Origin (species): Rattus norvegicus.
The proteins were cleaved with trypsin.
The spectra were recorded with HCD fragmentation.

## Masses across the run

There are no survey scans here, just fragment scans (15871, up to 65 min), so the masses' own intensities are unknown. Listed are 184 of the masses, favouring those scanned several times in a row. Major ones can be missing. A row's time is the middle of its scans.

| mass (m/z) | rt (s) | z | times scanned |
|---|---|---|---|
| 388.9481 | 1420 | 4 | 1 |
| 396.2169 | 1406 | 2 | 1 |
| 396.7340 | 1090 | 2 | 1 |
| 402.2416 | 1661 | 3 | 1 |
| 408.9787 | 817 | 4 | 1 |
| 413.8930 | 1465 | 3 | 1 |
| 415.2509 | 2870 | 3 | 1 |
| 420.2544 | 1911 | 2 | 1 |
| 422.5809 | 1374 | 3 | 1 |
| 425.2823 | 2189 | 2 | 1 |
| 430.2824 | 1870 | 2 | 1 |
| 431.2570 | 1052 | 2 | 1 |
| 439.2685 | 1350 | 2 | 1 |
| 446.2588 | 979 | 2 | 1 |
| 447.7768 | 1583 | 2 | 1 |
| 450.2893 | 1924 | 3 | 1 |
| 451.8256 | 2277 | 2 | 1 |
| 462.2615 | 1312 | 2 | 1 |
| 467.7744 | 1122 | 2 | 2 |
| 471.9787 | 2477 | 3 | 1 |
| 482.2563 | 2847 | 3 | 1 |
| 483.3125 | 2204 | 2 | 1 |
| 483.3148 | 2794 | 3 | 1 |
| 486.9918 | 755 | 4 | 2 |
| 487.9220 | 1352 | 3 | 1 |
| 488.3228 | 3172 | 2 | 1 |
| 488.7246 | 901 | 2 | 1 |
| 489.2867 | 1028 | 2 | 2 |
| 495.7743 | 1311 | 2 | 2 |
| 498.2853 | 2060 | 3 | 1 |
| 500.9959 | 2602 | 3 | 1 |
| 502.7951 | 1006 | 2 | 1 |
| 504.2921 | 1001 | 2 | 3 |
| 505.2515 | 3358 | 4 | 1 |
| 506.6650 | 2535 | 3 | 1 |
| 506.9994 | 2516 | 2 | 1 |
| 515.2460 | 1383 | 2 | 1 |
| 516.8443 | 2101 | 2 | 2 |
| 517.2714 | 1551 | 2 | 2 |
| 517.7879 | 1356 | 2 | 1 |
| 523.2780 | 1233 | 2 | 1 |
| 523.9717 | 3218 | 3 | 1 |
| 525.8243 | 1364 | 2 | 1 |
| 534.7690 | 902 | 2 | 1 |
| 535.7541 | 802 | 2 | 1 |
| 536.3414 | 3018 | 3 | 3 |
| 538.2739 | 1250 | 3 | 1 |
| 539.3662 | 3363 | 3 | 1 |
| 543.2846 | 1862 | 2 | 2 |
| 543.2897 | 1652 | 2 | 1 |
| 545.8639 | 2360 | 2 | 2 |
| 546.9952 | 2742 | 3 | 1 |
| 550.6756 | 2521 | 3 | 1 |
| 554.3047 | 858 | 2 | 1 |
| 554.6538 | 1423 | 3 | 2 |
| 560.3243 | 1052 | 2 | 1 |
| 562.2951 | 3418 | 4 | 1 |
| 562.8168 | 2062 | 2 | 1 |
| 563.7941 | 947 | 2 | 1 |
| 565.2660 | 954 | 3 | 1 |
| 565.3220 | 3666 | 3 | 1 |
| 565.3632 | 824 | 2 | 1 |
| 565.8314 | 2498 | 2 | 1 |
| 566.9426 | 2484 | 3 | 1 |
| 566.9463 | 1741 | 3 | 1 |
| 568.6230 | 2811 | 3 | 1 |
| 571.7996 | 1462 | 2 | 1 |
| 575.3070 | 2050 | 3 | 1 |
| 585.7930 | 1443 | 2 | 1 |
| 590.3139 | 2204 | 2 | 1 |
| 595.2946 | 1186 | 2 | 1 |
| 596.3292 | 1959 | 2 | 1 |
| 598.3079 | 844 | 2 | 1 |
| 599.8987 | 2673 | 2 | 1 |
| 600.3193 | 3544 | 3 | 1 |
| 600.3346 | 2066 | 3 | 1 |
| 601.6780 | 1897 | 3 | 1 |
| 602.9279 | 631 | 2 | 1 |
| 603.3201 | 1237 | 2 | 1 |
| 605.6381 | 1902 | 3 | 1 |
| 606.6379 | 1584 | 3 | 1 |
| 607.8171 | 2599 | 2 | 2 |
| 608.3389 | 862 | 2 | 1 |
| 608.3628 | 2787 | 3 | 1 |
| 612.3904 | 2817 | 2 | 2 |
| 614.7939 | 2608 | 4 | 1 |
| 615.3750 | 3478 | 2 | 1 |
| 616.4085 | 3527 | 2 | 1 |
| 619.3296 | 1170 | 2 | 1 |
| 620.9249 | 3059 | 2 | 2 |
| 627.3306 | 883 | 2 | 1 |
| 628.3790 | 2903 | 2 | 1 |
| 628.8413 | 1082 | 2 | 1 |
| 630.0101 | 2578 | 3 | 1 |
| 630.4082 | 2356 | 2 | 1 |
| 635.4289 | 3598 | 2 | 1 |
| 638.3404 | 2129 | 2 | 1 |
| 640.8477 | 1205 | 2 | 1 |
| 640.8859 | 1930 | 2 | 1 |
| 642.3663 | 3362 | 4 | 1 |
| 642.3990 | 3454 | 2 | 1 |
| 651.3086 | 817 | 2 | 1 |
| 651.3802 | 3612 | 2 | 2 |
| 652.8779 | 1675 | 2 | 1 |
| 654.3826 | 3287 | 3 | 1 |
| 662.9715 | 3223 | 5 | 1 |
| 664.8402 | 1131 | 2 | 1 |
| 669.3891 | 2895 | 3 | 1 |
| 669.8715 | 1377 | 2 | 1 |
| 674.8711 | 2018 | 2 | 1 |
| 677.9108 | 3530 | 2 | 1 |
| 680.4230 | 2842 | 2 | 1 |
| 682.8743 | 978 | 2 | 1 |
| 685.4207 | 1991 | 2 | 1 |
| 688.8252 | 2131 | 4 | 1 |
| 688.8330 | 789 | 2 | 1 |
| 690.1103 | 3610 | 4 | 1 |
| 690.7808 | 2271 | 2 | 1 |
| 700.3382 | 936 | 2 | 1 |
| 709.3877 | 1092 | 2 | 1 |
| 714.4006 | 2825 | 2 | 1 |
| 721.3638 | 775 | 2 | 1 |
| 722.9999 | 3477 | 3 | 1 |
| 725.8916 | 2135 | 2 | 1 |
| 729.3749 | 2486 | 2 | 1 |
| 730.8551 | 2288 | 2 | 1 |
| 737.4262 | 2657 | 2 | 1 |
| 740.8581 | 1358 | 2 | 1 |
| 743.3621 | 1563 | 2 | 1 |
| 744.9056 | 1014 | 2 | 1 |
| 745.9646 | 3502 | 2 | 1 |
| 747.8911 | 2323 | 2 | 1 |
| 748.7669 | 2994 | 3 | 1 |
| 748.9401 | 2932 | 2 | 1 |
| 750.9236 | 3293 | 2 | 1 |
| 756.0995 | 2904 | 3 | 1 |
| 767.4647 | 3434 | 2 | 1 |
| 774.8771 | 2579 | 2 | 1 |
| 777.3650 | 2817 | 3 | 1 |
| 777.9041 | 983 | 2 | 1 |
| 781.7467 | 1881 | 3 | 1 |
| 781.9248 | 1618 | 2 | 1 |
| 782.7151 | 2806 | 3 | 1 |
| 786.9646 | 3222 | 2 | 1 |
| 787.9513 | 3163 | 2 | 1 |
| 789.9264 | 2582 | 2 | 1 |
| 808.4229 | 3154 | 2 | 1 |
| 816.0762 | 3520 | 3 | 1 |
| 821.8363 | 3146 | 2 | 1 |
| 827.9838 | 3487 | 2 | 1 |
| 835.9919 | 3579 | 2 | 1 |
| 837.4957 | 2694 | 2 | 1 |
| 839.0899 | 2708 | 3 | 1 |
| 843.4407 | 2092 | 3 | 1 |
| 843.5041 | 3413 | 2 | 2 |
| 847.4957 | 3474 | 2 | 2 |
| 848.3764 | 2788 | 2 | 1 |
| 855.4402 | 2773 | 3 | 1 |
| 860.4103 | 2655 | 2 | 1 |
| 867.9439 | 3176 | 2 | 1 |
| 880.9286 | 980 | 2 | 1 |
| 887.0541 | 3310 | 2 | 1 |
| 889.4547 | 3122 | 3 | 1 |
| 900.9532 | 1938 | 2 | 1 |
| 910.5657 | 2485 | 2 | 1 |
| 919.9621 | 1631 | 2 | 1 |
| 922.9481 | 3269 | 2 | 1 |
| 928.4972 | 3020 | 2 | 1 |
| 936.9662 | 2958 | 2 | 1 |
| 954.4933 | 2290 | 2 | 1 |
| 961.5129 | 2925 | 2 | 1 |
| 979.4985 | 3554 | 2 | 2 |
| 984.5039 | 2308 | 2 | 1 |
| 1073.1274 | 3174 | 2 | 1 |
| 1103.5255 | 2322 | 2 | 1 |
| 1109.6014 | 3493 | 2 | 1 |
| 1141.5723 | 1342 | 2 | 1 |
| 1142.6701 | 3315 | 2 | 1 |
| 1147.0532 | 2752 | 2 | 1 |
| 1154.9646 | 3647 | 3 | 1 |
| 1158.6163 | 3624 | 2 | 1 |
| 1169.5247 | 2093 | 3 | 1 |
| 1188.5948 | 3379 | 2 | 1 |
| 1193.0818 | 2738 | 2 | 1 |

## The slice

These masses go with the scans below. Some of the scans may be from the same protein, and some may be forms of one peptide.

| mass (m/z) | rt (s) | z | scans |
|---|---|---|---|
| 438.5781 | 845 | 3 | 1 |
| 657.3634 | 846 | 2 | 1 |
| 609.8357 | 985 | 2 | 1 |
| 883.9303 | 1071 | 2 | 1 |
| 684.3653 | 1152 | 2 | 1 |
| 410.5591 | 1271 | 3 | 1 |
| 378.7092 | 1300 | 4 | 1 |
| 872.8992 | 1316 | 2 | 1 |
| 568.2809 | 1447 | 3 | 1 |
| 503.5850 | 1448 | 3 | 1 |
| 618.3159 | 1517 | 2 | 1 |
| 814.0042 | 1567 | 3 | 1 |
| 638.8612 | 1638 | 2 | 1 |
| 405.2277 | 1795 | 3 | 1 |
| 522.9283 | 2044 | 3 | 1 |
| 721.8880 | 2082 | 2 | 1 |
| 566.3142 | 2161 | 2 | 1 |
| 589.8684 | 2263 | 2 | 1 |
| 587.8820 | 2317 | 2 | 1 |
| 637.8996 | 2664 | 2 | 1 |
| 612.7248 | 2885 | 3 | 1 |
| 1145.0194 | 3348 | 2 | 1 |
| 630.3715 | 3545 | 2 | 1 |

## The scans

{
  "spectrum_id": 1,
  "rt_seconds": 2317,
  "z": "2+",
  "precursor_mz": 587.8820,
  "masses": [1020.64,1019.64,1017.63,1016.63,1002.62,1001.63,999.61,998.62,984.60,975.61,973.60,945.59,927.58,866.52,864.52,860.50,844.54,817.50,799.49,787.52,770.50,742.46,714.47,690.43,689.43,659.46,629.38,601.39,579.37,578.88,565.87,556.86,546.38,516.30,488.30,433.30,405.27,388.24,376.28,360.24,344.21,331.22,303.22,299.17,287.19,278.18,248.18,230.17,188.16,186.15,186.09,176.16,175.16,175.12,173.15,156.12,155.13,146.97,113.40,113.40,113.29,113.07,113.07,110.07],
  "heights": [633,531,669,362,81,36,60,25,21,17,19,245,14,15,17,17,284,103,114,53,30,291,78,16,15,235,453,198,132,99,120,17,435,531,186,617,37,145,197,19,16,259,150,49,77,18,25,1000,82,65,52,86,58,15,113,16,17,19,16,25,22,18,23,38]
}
Peaks accounted for:
230.17: cleaved tag
433.30: y2
516.30: b3
629.38: b4
546.38: y3
742.46: b5
844.54: y6
331.22: b1
659.46: y4
601.39: a4
376.28: y1
488.30: a3
303.22: a1
388.24: b2
579.37: prec-NH3^2
799.49: b6
578.88: prec-H2O^2
714.47: a5
787.52: y5
186.09: int(GQ)
299.17: int(GQL)
770.50: y5-NH3
360.24: a2
Plausible peptides:
#1 [TMT6plex]-TGQLLGK[TMT6plex]	very strong

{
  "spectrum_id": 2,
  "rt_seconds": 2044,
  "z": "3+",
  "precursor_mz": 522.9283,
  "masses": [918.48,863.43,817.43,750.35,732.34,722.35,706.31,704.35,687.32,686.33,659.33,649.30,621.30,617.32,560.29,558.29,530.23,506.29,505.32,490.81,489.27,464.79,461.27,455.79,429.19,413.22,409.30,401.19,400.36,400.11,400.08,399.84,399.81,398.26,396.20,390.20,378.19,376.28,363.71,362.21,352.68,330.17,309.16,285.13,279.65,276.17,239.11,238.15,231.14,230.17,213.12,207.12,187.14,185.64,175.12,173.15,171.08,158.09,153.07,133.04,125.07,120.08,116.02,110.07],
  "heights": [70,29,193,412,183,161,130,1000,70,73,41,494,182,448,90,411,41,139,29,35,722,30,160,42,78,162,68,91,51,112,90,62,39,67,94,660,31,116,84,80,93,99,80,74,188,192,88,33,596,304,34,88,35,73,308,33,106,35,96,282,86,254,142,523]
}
Peaks accounted for:
704.35: y6
489.27: b2
390.20: b1
110.07: Imm-H
649.30: b3
617.32: y5
750.35: b4
175.12: y1
230.17: cleaved tag
133.04: Imm-C(cam)
120.08: Imm-F
817.43: y7
276.17: y2
732.34: b4-H2O
621.30: a3
413.22: y3
722.35: a4
461.27: a2
396.20: y3-NH3
352.68: y6^2
560.29: y4
207.12: y3^2
239.11: int(HT)
309.16: y5^2
362.21: a1
429.19: int(SGFH)
285.13: int(FH)
686.33: y6-H2O
918.48: y8
687.32: y6-NH3
158.09: y1-NH3
863.43: b5
Plausible peptides:
#1 [TMT6plex]-C[Carbamidomethyl]VC[Carbamidomethyl]TLSGFHTR	very strong

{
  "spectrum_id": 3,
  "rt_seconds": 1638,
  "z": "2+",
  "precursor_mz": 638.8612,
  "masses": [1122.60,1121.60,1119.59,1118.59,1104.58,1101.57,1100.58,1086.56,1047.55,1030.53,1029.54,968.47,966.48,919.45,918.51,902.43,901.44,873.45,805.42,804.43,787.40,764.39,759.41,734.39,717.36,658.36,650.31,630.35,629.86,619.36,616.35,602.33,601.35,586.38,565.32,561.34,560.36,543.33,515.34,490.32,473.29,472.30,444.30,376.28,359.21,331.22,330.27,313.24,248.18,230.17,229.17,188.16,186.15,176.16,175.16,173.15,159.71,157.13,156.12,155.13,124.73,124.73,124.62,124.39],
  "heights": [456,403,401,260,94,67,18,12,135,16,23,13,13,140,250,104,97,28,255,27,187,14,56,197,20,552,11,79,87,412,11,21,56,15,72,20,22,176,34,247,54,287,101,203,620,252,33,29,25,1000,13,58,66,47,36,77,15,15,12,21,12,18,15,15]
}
Peaks accounted for:
230.17: cleaved tag
359.21: b1
658.36: b4
619.36: y3
472.30: b2
805.42: y5
331.22: a1
918.51: y6
490.32: y2
376.28: y1
734.39: y4
787.40: b5
543.33: b3
444.30: a2
901.44: b6
629.86: prec-H2O^2
630.35: prec-NH3^2
759.41: a5
601.35: y3-H2O
473.29: y2-NH3
515.34: a3
873.45: a6
602.33: y3-NH3
717.36: y4-NH3
Plausible peptides:
#1 [TMT6plex]-ELADENK[TMT6plex]	very strong

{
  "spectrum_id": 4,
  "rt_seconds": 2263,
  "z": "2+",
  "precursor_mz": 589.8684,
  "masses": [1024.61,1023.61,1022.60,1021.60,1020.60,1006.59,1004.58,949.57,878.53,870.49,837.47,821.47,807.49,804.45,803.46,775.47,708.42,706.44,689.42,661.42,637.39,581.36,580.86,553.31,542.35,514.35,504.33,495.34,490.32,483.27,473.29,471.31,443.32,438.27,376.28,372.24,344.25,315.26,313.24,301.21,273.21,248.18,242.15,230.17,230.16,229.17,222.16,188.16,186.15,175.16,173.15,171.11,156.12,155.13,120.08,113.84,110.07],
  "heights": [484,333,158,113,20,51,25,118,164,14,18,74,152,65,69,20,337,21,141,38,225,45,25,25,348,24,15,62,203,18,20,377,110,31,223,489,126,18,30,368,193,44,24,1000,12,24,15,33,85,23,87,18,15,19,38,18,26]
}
Peaks accounted for:
230.17: cleaved tag
372.24: b2
471.31: b3
301.21: b1
542.35: b4
708.42: y4
637.39: y3
376.28: y1
490.32: y2
273.21: a1
878.53: y6
807.49: y5
689.42: b5
344.25: a2
443.32: a3
803.46: b6
581.36: prec-NH3^2
120.08: Imm-F
661.42: a5
580.86: prec-H2O^2
514.35: a4
242.15: int(AVA)
473.29: y2-NH3
775.47: a6
171.11: int(AV)
Plausible peptides:
#1 [TMT6plex]-AAVAFNK[TMT6plex]	very strong

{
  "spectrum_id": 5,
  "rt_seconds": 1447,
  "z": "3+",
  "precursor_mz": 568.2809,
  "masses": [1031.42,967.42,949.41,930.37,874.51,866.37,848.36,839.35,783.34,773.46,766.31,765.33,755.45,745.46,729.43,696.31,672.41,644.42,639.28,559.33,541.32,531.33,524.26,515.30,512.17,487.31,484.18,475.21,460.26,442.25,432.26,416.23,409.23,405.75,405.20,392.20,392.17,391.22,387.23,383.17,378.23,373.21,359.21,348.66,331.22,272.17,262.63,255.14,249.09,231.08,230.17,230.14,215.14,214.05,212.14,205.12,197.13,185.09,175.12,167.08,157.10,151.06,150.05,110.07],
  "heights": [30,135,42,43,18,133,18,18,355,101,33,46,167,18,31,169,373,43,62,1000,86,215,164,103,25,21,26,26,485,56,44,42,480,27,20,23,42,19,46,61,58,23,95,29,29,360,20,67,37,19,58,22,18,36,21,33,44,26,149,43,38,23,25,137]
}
Peaks accounted for:
559.33: b3
460.26: b2
409.23: y3
672.41: b4
272.17: y2
783.34: y7
531.33: a3
696.31: y6
755.45: b5-H2O
524.26: y4
175.12: y1
110.07: Imm-H
967.42: y9-CH4SO
866.37: y8-CH4SO
773.46: b5
359.21: b1
541.32: b3-H2O
255.14: y2-NH3
639.28: y5
383.17: y7-H2O^2
230.17: cleaved tag
442.25: b2-H2O
765.33: y7-H2O
197.13: int(IT-H2O)
432.26: a2
644.42: a4
930.37: y8
392.17: y7^2
249.09: int(TM[Oxidation])
205.12: y3^2
766.31: y7-NH3
1031.42: y9
348.66: y6^2
331.22: a1
392.20: y3-NH3
262.63: y4^2
391.22: y3-H2O
231.08: int(TM[Oxidation]-H2O)
215.14: int(IT)
745.46: a5
Plausible peptides:
#1 [TMT6plex]-ETVITM[Oxidation]SGDDHPR	very strong

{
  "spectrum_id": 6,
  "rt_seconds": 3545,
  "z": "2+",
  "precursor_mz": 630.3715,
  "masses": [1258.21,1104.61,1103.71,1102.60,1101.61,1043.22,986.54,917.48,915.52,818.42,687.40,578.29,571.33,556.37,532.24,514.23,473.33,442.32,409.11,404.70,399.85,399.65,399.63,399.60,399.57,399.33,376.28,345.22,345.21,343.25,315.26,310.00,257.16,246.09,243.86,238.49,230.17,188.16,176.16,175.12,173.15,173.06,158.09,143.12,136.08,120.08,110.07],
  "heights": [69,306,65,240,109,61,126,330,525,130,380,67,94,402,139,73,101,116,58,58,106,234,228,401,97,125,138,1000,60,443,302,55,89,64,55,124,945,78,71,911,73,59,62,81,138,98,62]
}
Peaks accounted for:
345.22: y3
230.17: cleaved tag
175.12: y1
915.52: b6
343.25: b1
556.37: b3
687.40: b4
917.48: y8
315.26: a1
818.42: y7
986.54: b7
442.32: b2
257.16: y2-NH3
246.09: int(NM)
158.09: y1-NH3
Plausible peptides:
#1 [TMT6plex]-LVNMLDAVR	very strong

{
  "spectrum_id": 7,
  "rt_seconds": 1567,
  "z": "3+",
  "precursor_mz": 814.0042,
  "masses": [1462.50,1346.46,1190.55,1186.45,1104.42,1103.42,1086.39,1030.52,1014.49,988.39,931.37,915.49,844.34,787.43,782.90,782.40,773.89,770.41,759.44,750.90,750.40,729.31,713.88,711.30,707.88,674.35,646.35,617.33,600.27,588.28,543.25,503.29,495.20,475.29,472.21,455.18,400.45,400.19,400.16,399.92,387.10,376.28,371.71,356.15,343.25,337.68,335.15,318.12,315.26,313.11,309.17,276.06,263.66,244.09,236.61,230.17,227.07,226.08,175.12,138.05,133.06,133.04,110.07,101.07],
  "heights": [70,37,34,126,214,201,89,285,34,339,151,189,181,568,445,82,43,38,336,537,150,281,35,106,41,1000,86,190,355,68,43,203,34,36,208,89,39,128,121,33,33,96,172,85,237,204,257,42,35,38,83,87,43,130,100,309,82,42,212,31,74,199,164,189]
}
Peaks accounted for:
674.35: b4
787.43: b5
600.27: y5
988.39: y9
759.44: a5
230.17: cleaved tag
1030.52: b7
729.31: y6
335.15: y2
343.25: b1
1104.42: y10 13C
175.12: y1
472.21: y3
503.29: b2
1103.42: y10
133.04: Imm-C(cam)
617.33: b3
915.49: b6
101.07: Imm-Q
844.34: y7
110.07: Imm-H
931.37: y8
244.09: int(QD)
1186.45: y11-CH4SO
711.30: y6-H2O
236.61: y3^2
1086.39: y10-NH3
455.18: y3-NH3
276.06: int(DC[Carbamidomethyl])
646.35: a4
356.15: y6-H2O^2
543.25: y4
318.12: y2-NH3
770.41: b5-NH3
475.29: a2
315.26: a1
1190.55: b8
Plausible peptides:
#1 [TMT6plex]-LC[Carbamidomethyl]NGIQDC[Carbamidomethyl]M[Oxidation]DGSDEGAHC[Carbamidomethyl]R	very strong

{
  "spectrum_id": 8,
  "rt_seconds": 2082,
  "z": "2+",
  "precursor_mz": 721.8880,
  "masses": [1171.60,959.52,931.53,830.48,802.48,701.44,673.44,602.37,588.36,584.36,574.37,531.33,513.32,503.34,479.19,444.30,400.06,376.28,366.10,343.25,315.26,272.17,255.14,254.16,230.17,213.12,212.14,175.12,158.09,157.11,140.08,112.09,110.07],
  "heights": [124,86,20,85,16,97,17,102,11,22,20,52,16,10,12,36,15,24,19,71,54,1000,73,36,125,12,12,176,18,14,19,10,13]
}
Peaks accounted for:
272.17: y2
175.12: y1
230.17: cleaved tag
1171.60: b9
602.37: b4
701.44: b5
959.52: b7
830.48: b6
255.14: y2-NH3
343.25: b1
315.26: a1
531.33: b3
444.30: b2
254.16: y2-H2O
584.36: b4-H2O
574.37: a4
931.53: a7
158.09: y1-NH3
673.44: a5
513.32: b3-H2O
802.48: a6
157.11: y1-H2O
503.34: a3
112.09: Imm-R-NH3
Plausible peptides:
#1 [TMT6plex]-ITSAVEEPDPR	very strong

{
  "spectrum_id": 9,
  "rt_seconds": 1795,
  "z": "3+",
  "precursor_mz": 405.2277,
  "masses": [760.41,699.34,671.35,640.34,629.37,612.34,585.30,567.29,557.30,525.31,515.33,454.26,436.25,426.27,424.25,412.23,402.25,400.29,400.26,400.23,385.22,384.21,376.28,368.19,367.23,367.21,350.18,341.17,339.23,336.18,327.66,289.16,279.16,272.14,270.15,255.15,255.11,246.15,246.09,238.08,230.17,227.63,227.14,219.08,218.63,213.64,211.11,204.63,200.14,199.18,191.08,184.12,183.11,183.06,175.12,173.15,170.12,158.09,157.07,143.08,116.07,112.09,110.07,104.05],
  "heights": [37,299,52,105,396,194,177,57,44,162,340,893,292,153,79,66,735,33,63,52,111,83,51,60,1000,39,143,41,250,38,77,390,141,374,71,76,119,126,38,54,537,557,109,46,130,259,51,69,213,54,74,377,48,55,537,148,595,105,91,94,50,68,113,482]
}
Peaks accounted for:
367.23: b1
454.26: b2
402.25: y3
227.63: b2^2
175.12: y1
230.17: cleaved tag
104.05: Imm-M
629.37: y5
289.16: y2
184.12: b1^2
272.14: y2-NH3
515.33: y4
699.34: b4
436.25: b2-H2O
339.23: a1
612.34: y5-NH3
585.30: b3
426.27: a2
350.18: b4^2
218.63: b2-H2O^2
110.07: Imm-H
385.22: y3-NH3
158.09: y1-NH3
191.08: int(SM-CO)
112.09: Imm-R-NH3
567.29: b3-H2O
671.35: a4
219.08: int(SM)
557.30: a3
341.17: b4-H2O^2
246.09: int(MN)
760.41: y6
Plausible peptides:
#1 [TMT6plex]-HSMNILNR	very strong

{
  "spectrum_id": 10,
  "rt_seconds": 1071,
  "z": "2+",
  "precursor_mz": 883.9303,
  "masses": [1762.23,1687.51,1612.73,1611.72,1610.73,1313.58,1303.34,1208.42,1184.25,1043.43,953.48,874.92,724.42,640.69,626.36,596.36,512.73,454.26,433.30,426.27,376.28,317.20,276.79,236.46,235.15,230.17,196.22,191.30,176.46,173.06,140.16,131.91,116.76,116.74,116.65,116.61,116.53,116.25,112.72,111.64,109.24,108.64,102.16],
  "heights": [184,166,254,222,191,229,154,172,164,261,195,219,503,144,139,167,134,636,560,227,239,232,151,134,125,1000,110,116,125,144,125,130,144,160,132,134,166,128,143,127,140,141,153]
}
Peaks accounted for:
230.17: cleaved tag
454.26: b2
433.30: y2
724.42: y4
1043.43: b7
376.28: y1
317.20: b1
426.27: a2
874.92: prec-H2O^2
953.48: y6
596.36: y3
Plausible peptides:
#1 [TMT6plex]-SHAC[Carbamidomethyl]ENDQYGK[TMT6plex]	very strong

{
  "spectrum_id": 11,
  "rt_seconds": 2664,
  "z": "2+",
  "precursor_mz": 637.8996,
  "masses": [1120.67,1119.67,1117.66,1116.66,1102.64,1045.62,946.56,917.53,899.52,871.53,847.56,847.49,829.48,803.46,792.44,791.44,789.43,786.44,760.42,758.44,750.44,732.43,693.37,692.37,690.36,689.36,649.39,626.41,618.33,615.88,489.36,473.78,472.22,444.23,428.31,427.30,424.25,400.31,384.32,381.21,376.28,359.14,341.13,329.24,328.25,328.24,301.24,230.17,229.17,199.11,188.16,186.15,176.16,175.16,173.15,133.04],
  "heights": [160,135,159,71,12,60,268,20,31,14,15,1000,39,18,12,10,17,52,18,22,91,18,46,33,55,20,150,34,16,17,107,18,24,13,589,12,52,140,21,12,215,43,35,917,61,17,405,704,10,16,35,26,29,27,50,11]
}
Peaks accounted for:
847.49: y5
329.24: b1
230.17: cleaved tag
428.31: b2
301.24: a1
946.56: y6
376.28: y1
649.39: y3
400.31: a2
489.36: y2
750.44: y4
786.44: b5
424.25: y5^2
359.14: int(PTC[Carbamidomethyl])
829.48: y5-H2O
341.13: int(PTC[Carbamidomethyl]-H2O)
626.41: b4
899.52: b6
472.22: int(PTC[Carbamidomethyl]L)
758.44: a5
473.78: y6^2
732.43: y4-H2O
199.11: int(PT)
871.53: a6
133.04: Imm-C(cam)
Plausible peptides:
#1 [TMT6plex]-VVPTC[Carbamidomethyl]LK[TMT6plex]	very strong

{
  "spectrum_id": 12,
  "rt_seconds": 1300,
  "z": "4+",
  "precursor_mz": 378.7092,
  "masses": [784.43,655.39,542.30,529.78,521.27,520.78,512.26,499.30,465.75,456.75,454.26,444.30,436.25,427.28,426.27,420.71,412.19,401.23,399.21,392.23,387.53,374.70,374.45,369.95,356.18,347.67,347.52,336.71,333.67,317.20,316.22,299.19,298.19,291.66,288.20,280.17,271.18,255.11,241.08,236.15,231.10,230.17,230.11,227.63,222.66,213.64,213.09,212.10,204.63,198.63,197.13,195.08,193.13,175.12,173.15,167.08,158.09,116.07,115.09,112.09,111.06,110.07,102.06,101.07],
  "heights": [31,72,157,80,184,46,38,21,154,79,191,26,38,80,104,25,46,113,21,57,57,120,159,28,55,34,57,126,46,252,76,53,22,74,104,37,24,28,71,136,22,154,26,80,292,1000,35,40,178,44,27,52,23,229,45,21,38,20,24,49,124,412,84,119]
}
Peaks accounted for:
110.07: Imm-H
222.66: y3^2
317.20: b1
175.12: y1
454.26: b2
521.27: y8-NH3^2
374.45: prec-NH3^4
542.30: y4-NH3
465.75: y7^2
230.17: cleaved tag
336.71: y5^2
374.70: prec-NH3^4 13C
101.07: Imm-Q
401.23: y6^2
426.27: a2
288.20: y2
102.06: Imm-E
227.63: b2^2
529.78: y8^2
427.28: y3-NH3
456.75: y7-H2O^2
291.66: b3^2
655.39: y5-NH3
392.23: y6-H2O^2
356.18: b4^2
112.09: Imm-R-NH3
412.19: b5-NH3^2
520.78: y8-H2O^2
436.25: b2-H2O
158.09: y1-NH3
280.17: y4^2
347.67: b4-NH3^2
784.43: y6-NH3
444.30: y3
420.71: b5^2
271.18: y2-NH3
399.21: y9^3
Plausible peptides:
#1 [TMT6plex]-SHQEELDRLR	very strong

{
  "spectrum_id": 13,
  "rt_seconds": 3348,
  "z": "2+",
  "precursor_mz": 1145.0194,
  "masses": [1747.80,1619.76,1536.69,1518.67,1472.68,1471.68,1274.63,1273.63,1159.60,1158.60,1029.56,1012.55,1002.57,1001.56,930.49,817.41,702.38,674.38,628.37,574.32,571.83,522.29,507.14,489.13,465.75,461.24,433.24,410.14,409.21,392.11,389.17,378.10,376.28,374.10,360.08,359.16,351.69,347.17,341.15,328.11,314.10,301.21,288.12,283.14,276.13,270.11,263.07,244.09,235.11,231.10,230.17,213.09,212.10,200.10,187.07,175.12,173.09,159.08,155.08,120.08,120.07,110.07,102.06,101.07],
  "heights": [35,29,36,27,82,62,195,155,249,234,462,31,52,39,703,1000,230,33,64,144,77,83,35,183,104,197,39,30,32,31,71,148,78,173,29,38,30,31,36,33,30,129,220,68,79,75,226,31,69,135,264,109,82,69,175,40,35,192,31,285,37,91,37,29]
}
Peaks accounted for:
817.41: b5
930.49: b6
1029.56: b7
120.08: Imm-F
230.17: cleaved tag
1159.60: b8 13C
1158.60: b8
702.38: b4
263.07: int(DM[Oxidation])
288.12: y3-H2O
461.24: b2
1274.63: b9 13C
159.08: int(TG)
187.07: int(GE)
374.10: int(EDM[Oxidation]-H2O)
1273.63: b9
378.10: int(DM[Oxidation]D)
574.32: b3
231.10: y2-H2O
301.21: b1
276.13: int(FQ)
389.17: y4-H2O
200.10: int(QA)
1002.57: a7 13C
433.24: a2
1001.56: a7
359.16: int(ATGE)
120.07: y1
102.06: y1-H2O
507.14: int(EDM[Oxidation]D)
173.09: int(AT)
674.38: a4
392.11: int(EDM[Oxidation])
347.17: int(FQA)
155.08: int(AT-H2O)
244.09: int(QD)
410.14: int(M[Oxidation]DF)
101.07: Imm-Q
1518.67: b11-NH3
Plausible peptides:
#1 [TMT6plex]-AC[Carbamidomethyl]LQDLVEDM[Oxidation]DFQATGET selected as M+1	very strong

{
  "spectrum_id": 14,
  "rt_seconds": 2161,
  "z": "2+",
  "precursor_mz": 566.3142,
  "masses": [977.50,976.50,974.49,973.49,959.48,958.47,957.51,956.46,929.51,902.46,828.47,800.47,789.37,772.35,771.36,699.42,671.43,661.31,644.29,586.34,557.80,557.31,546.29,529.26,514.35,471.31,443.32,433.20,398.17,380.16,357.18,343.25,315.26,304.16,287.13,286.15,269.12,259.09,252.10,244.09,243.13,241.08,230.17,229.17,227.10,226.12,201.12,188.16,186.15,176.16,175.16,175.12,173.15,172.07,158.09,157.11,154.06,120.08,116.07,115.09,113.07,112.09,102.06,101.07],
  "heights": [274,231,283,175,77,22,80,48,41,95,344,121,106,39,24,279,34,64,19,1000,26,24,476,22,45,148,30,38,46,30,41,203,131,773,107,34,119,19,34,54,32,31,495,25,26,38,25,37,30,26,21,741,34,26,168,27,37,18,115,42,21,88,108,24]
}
Peaks accounted for:
586.34: b3
304.16: y2
175.12: y1
230.17: cleaved tag
546.29: y4
828.47: b5
699.42: b4
343.25: b1
158.09: y1-NH3
471.31: b2
315.26: a1
800.47: a5
102.06: Imm-E
287.13: y2-NH3
789.37: y6
112.09: Imm-R-NH3
957.51: b6
661.31: y5
244.09: int(QD)
357.18: int(QDL)
929.51: a6
772.35: y6-NH3
433.20: y3
671.43: a4
286.15: y2-H2O
243.13: int(LE)
241.08: int(EE-H2O)
443.32: a2
157.11: y1-H2O
557.80: prec-NH3^2
101.07: Imm-Q
557.31: prec-H2O^2
771.36: y6-H2O
529.26: y4-NH3
259.09: int(EE)
644.29: y5-NH3
Plausible peptides:
#1 [TMT6plex]-LQDLEER	very strong

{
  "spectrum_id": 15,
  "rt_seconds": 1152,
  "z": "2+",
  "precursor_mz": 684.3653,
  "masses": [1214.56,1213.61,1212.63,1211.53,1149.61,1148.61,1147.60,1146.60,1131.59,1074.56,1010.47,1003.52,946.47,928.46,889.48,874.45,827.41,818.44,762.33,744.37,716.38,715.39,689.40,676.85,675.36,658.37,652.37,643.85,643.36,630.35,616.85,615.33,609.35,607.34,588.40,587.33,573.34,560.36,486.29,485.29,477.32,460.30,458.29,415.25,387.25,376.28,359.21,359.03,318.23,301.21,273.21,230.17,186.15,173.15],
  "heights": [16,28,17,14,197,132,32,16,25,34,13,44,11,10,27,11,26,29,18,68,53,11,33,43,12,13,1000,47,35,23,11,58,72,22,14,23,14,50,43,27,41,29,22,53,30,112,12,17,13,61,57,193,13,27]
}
Peaks accounted for:
652.37: prec-CH4SO^2
230.17: cleaved tag
376.28: y1
744.37: b5
301.21: b1
615.33: b4
273.21: a1
415.25: b2
716.38: a5
560.36: y3-CH4SO
1003.52: y7-CH4SO
486.29: b3
477.32: y2
689.40: y4-CH4SO
387.25: a2
818.44: y5-CH4SO
460.30: y2-NH3
889.48: y6-CH4SO
827.41: b6-CH4SO
587.33: a4
458.29: a3
675.36: prec-H2O^2
928.46: b7-CH4SO
Plausible peptides:
#1 [TMT6plex]-ANAEEM[Oxidation]TK[TMT6plex]	very strong

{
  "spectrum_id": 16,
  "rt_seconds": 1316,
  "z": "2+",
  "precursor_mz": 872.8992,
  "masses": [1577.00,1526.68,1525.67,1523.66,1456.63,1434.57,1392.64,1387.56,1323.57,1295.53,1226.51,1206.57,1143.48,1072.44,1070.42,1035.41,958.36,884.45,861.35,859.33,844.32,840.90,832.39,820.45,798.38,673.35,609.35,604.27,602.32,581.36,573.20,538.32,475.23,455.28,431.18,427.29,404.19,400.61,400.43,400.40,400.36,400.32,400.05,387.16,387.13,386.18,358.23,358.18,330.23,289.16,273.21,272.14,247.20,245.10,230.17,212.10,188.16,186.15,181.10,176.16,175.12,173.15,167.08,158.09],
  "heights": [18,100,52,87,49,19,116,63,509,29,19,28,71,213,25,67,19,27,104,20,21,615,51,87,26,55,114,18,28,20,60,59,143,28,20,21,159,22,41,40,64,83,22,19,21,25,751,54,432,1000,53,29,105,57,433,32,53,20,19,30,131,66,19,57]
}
Peaks accounted for:
289.16: y3
358.23: b1
840.90: prec-CH4SO^2
1323.57: y13-CH4SO
230.17: cleaved tag
330.23: a1
1072.44: y10
404.19: y4
475.23: y5
175.12: y1
1392.64: b11-CH4SO
609.35: b4-CH4SO
861.35: y8
820.45: b6-CH4SO
1143.48: y11
1387.56: y13
573.20: int(PC[Carbamidomethyl]EAN[Deamidated])
538.32: b3-CH4SO
158.09: y1-NH3
245.10: int(PM[Oxidation])
673.35: b4
1456.63: b11
212.10: int(PN)
272.14: y3-NH3
602.32: b3
455.28: b2
884.45: b6
386.18: y4-H2O
427.29: a2
387.13: int(PC[Carbamidomethyl]E)
844.32: y8-NH3
431.18: y8^2
958.36: y9-NH3
1226.51: y12-CH4SO
387.16: y4-NH3
604.27: y6
Plausible peptides:
#1 [TMT6plex]-QPM[Oxidation]APNPC[Carbamidomethyl]EAN[Deamidated]GGR	very strong

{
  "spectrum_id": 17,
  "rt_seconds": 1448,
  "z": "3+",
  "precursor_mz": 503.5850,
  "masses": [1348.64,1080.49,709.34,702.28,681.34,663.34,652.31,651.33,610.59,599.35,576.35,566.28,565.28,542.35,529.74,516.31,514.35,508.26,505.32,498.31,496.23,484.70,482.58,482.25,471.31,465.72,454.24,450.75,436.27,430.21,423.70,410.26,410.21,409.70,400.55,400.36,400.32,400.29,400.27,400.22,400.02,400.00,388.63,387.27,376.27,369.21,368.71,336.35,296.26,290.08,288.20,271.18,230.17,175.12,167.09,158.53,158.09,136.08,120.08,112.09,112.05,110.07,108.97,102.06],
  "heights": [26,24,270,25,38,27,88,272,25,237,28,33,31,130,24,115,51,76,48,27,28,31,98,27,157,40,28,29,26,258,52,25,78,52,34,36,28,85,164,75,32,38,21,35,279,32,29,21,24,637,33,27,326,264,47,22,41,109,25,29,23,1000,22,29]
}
Peaks accounted for:
110.07: Imm-H
230.17: cleaved tag
709.34: b5
175.12: y1
599.35: y5-CH4SO
516.31: y4
136.08: Imm-Y
652.31: b4
508.26: b2
423.70: b6^2
158.09: y1-NH3
681.34: a5
387.27: y3
288.20: y2
565.28: b3
112.09: Imm-R-NH3
102.06: Imm-E
663.34: y5
271.18: y2-NH3
482.25: prec-CH4SO^3
498.31: y4-H2O
Plausible peptides:
#1 [TMT6plex]-YDGSGHM[Oxidation]EVLR	very strong

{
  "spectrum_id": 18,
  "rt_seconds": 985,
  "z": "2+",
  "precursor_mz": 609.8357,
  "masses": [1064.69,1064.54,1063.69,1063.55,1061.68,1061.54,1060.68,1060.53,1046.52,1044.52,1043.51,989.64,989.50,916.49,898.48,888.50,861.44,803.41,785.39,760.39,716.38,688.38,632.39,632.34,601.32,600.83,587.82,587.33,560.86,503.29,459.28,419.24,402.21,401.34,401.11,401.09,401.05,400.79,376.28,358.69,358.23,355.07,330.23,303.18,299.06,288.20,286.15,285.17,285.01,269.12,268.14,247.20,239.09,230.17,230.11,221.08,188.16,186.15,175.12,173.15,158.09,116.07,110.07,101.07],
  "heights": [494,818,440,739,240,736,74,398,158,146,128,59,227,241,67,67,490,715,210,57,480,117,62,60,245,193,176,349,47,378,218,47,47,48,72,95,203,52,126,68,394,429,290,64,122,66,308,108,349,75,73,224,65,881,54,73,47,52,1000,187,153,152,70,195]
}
Peaks accounted for:
175.12: y1
230.17: cleaved tag
803.41: b5
861.44: y7
716.38: b4
358.23: b1
503.29: y4
587.33: b3
286.15: y2-NH3
330.23: a1
601.32: prec-NH3^2
916.49: b6
459.28: b2
785.39: b5-H2O
101.07: Imm-Q
600.83: prec-H2O^2
158.09: y1-NH3
688.38: a4
285.17: y2-H2O
898.48: b6-H2O
888.50: a6
303.18: y2
632.34: y5
760.39: y6
Plausible peptides:
#1 [TMT6plex]-QTQESIQR	very strong

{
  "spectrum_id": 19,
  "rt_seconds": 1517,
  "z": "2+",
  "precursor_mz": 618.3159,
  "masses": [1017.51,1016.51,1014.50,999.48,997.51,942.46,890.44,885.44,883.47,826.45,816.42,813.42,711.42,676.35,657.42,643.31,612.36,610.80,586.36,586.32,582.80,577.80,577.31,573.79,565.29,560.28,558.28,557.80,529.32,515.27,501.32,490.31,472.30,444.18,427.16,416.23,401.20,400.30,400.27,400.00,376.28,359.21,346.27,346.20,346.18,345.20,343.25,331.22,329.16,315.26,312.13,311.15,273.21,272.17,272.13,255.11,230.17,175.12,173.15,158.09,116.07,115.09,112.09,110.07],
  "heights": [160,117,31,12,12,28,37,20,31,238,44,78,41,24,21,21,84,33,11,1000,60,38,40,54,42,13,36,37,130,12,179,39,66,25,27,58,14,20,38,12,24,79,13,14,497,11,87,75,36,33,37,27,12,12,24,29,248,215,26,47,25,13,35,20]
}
Peaks accounted for:
586.32: prec-CH4SO^2
346.18: y3
230.17: cleaved tag
826.45: b6-CH4SO
175.12: y1
501.32: a3
529.32: b3
612.36: b4-CH4SO
359.21: b1
813.42: y8-CH4SO
331.22: a1
416.23: b2
158.09: y1-NH3
711.42: b5-CH4SO
329.16: y3-NH3
112.09: Imm-R-NH3
883.47: b7-CH4SO
444.18: y4-NH3
272.13: y2-NH3
676.35: b4
643.31: y6-CH4SO
560.28: y5
997.51: b8-CH4SO
Plausible peptides:
#1 [TMT6plex]-EGIM[Oxidation]VN[Deamidated]GNR	very strong

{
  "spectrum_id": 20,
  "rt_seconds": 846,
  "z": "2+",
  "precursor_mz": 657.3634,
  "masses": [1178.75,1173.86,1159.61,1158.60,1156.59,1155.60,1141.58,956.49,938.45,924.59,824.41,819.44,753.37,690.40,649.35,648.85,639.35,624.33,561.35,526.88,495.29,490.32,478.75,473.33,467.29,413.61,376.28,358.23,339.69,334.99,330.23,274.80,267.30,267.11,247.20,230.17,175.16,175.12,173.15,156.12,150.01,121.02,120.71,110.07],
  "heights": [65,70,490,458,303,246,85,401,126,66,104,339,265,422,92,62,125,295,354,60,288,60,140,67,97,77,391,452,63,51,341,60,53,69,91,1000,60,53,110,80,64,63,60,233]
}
Peaks accounted for:
230.17: cleaved tag
358.23: b1
690.40: y4
956.49: y6
376.28: y1
561.35: y3
330.23: a1
819.44: y5
624.33: b3
495.29: b2
753.37: b4
110.07: Imm-H
478.75: y6^2
938.45: b6
824.41: b5
467.29: a2
649.35: prec-NH3^2 13C
267.11: int(HE)
648.85: prec-NH3^2
490.32: y2
Plausible peptides:
#1 [TMT6plex]-QHEEANK[TMT6plex]	very strong

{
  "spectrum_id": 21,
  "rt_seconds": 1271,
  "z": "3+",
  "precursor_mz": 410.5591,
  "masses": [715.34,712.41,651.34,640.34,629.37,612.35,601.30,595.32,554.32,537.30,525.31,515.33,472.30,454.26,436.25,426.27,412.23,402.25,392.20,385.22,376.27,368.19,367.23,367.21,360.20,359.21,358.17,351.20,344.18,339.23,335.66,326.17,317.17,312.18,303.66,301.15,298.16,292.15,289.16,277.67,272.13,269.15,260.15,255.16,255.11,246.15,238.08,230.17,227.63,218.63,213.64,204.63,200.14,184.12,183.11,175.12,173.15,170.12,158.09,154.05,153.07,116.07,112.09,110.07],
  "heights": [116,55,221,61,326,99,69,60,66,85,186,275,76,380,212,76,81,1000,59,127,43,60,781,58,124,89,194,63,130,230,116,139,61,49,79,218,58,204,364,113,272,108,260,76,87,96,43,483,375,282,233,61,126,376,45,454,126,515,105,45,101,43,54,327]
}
Against scan 9, this peptide measures about 15.99 Da heavier. Recurring here: that scan's b1^2, b2, b2^2, y1, y2, y3, y4 and y5. Shifted by that mass, divided by the ion's charge: scan 9's b3 to 601.30, b4 to 715.34, b4^2 to 358.17.
Peaks accounted for:
402.25: y3
367.23: b1
230.17: cleaved tag
175.12: y1
454.26: b2
184.12: b1^2
227.63: b2^2
289.16: y2
110.07: Imm-H
629.37: y5
218.63: b2-H2O^2
515.33: y4
272.13: y2-NH3
339.23: a1
651.34: b4-CH4SO
301.15: b3^2
436.25: b2-H2O
292.15: b3-H2O^2
358.17: b4^2
385.22: y3-NH3
715.34: b4
158.09: y1-NH3
612.35: y5-NH3
537.30: b3-CH4SO
426.27: a2
601.30: b3
712.41: y6-CH4SO
112.09: Imm-R-NH3
Plausible peptides:
#1 [TMT6plex]-HSM[Oxidation]NILNR	very strong

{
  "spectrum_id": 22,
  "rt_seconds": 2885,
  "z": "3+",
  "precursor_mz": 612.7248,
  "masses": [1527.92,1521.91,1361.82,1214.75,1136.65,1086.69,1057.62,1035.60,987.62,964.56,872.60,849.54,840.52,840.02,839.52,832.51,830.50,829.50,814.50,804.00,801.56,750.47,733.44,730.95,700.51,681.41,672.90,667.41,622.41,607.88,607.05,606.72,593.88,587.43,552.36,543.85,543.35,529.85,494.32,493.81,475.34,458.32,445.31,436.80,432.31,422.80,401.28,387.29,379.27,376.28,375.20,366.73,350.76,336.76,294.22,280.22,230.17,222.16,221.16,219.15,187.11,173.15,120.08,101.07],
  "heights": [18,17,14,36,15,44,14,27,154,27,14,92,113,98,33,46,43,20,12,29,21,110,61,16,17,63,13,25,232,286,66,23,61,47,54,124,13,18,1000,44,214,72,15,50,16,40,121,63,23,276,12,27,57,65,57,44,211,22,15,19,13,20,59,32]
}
Peaks accounted for:
494.32: b5^2
607.88: b7^2
376.28: y1
622.41: y3
475.34: y2
230.17: cleaved tag
987.62: b5
543.85: b6^2
401.28: b3^2
750.47: y4
849.54: y5
607.05: prec-NH3^3
681.41: b8^2
733.44: y4-NH3
120.08: Imm-F
294.22: b1^2
350.76: b2^2
436.80: b4^2
587.43: b1
832.51: y5-NH3
1086.69: b6
1214.75: b7
101.07: Imm-Q
964.56: y6
1035.60: y7
606.72: prec-H2O^3
801.56: b3
700.51: b2
730.95: b9^2
1136.65: y8
1361.82: b8
872.60: b4
672.90: b8-NH3^2
375.20: int(VQF)
Plausible peptides:
#1 [TMT6plex]-K[TMT6plex]LTADVQFVK[TMT6plex]	very strong

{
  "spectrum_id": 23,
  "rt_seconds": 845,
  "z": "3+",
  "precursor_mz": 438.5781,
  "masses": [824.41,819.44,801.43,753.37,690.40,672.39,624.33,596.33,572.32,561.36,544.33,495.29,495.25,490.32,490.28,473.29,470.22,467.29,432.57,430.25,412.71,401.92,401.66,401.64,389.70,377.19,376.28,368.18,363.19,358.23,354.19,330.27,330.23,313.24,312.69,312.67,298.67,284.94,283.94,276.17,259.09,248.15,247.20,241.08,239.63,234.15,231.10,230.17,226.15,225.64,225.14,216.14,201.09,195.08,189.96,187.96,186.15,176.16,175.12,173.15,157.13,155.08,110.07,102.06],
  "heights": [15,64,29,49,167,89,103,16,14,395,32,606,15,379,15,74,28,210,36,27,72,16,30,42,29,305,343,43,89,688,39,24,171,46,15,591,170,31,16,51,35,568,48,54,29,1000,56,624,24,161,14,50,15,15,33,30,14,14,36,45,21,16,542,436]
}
Same neutral mass as scan 20, at another charge and at about the same time. The peaks in common include scan 20's b3, b4, b5, y1, y2, y3, y4 and y5.
Peaks accounted for:
358.23: b1
230.17: cleaved tag
495.29: b2
312.67: b3^2
248.15: b2^2
110.07: Imm-H
102.06: Imm-E
561.36: y3
490.32: y2
376.28: y1
377.19: b4^2
467.29: a2
330.23: a1
690.40: y4
624.33: b3
672.39: y4-H2O
473.29: y2-NH3
412.71: b5^2
819.44: y5
231.10: int(EE-CO)
241.08: int(EE-H2O)
753.37: b4
368.18: b4-H2O^2
432.57: prec-H2O^3
259.09: int(EE)
544.33: y3-NH3
801.43: y5-H2O
239.63: b2-NH3^2
596.33: a3
201.09: int(EA)
824.41: b5
Plausible peptides:
#1 [TMT6plex]-QHEEANK[TMT6plex]	very strong

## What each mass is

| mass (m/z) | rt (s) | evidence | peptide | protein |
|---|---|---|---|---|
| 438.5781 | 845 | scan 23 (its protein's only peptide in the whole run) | [TMT6plex]-QHEEANK[TMT6plex] | Psip1 (rests on one peptide) |
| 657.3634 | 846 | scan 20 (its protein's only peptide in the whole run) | [TMT6plex]-QHEEANK[TMT6plex] | Psip1 (rests on one peptide) |
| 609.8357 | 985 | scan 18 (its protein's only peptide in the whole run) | [TMT6plex]-QTQESIQR | P33monox (rests on one peptide) |
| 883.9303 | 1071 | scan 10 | [TMT6plex]-SHAC[Carbamidomethyl]ENDQYGK[TMT6plex] | Lrp1 |
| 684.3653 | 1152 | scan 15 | [TMT6plex]-ANAEEM[Oxidation]TK[TMT6plex] | Hdac1 |
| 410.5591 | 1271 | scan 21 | [TMT6plex]-HSM[Oxidation]NILNR | Ddx19b |
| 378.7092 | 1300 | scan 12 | [TMT6plex]-SHQEELDRLR | Fkbp15 |
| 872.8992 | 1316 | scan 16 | [TMT6plex]-QPM[Oxidation]APNPC[Carbamidomethyl]EAN[Deamidated]GGR | Lrp1 |
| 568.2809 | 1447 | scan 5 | [TMT6plex]-ETVITM[Oxidation]SGDDHPR | Lrp1 |
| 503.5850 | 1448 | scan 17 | [TMT6plex]-YDGSGHM[Oxidation]EVLR | Lrp1 |
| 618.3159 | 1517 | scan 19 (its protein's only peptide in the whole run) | [TMT6plex]-EGIM[Oxidation]VN[Deamidated]GNR | Gbp7 (rests on one peptide) |
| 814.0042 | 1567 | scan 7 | [TMT6plex]-LC[Carbamidomethyl]NGIQDC[Carbamidomethyl]M[Oxidation]DGSDEGAHC[Carbamidomethyl]R | Lrp1 |
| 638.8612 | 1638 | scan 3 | [TMT6plex]-ELADENK[TMT6plex] | Cavin2 |
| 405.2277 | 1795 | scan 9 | [TMT6plex]-HSMNILNR | Ddx19b |
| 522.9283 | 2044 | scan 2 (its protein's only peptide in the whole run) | [TMT6plex]-C[Carbamidomethyl]VC[Carbamidomethyl]TLSGFHTR | Ciao1 (rests on one peptide) |
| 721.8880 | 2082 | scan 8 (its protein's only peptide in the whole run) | [TMT6plex]-ITSAVEEPDPR | Dbh (rests on one peptide) |
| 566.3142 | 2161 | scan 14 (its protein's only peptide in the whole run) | [TMT6plex]-LQDLEER | Dhx16 (rests on one peptide) |
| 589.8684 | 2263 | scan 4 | [TMT6plex]-AAVAFNK[TMT6plex] | Fkbp15 |
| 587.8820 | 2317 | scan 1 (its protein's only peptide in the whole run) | [TMT6plex]-TGQLLGK[TMT6plex] | Mcam (rests on one peptide) |
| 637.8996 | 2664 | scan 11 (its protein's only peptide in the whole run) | [TMT6plex]-VVPTC[Carbamidomethyl]LK[TMT6plex] | Irf3 (rests on one peptide) |
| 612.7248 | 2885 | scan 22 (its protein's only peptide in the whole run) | [TMT6plex]-K[TMT6plex]LTADVQFVK[TMT6plex] | Naaa (rests on one peptide) |
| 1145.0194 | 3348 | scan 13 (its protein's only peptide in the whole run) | [TMT6plex]-AC[Carbamidomethyl]LQDLVEDM[Oxidation]DFQATGET selected as M+1 | Irf3 (rests on one peptide) |
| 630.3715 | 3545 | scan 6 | [TMT6plex]-LVNMLDAVR | Cavin2 |

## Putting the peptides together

- Scans 3 and 6: 2 peptides of Caveolae-associated protein 2 (Cavin2, Q66H98). These scans cover residues 65-73 and 184-190 of its 417 residues.
- Scans 4 and 12: 2 peptides of peptidylprolyl isomerase (Fkbp15, A0A8I6A7U0). These scans cover residues 159-165 and 767-776 of its 1215 residues.
- Scans 5, 7, 10, 16 and 17: 5 peptides of Prolow-density lipoprotein receptor-related protein 1 (Lrp1, G3V928). These scans cover residues 92-110, 476-486, 1464-1474, 1534-1547 and 2324-2336 of its 4545 residues.
- Scans 11 and 13: 2 peptides of Interferon regulatory factor 3 (Irf3, F7EXX5). These scans cover residues 407-413 and 449-466 of its 466 residues.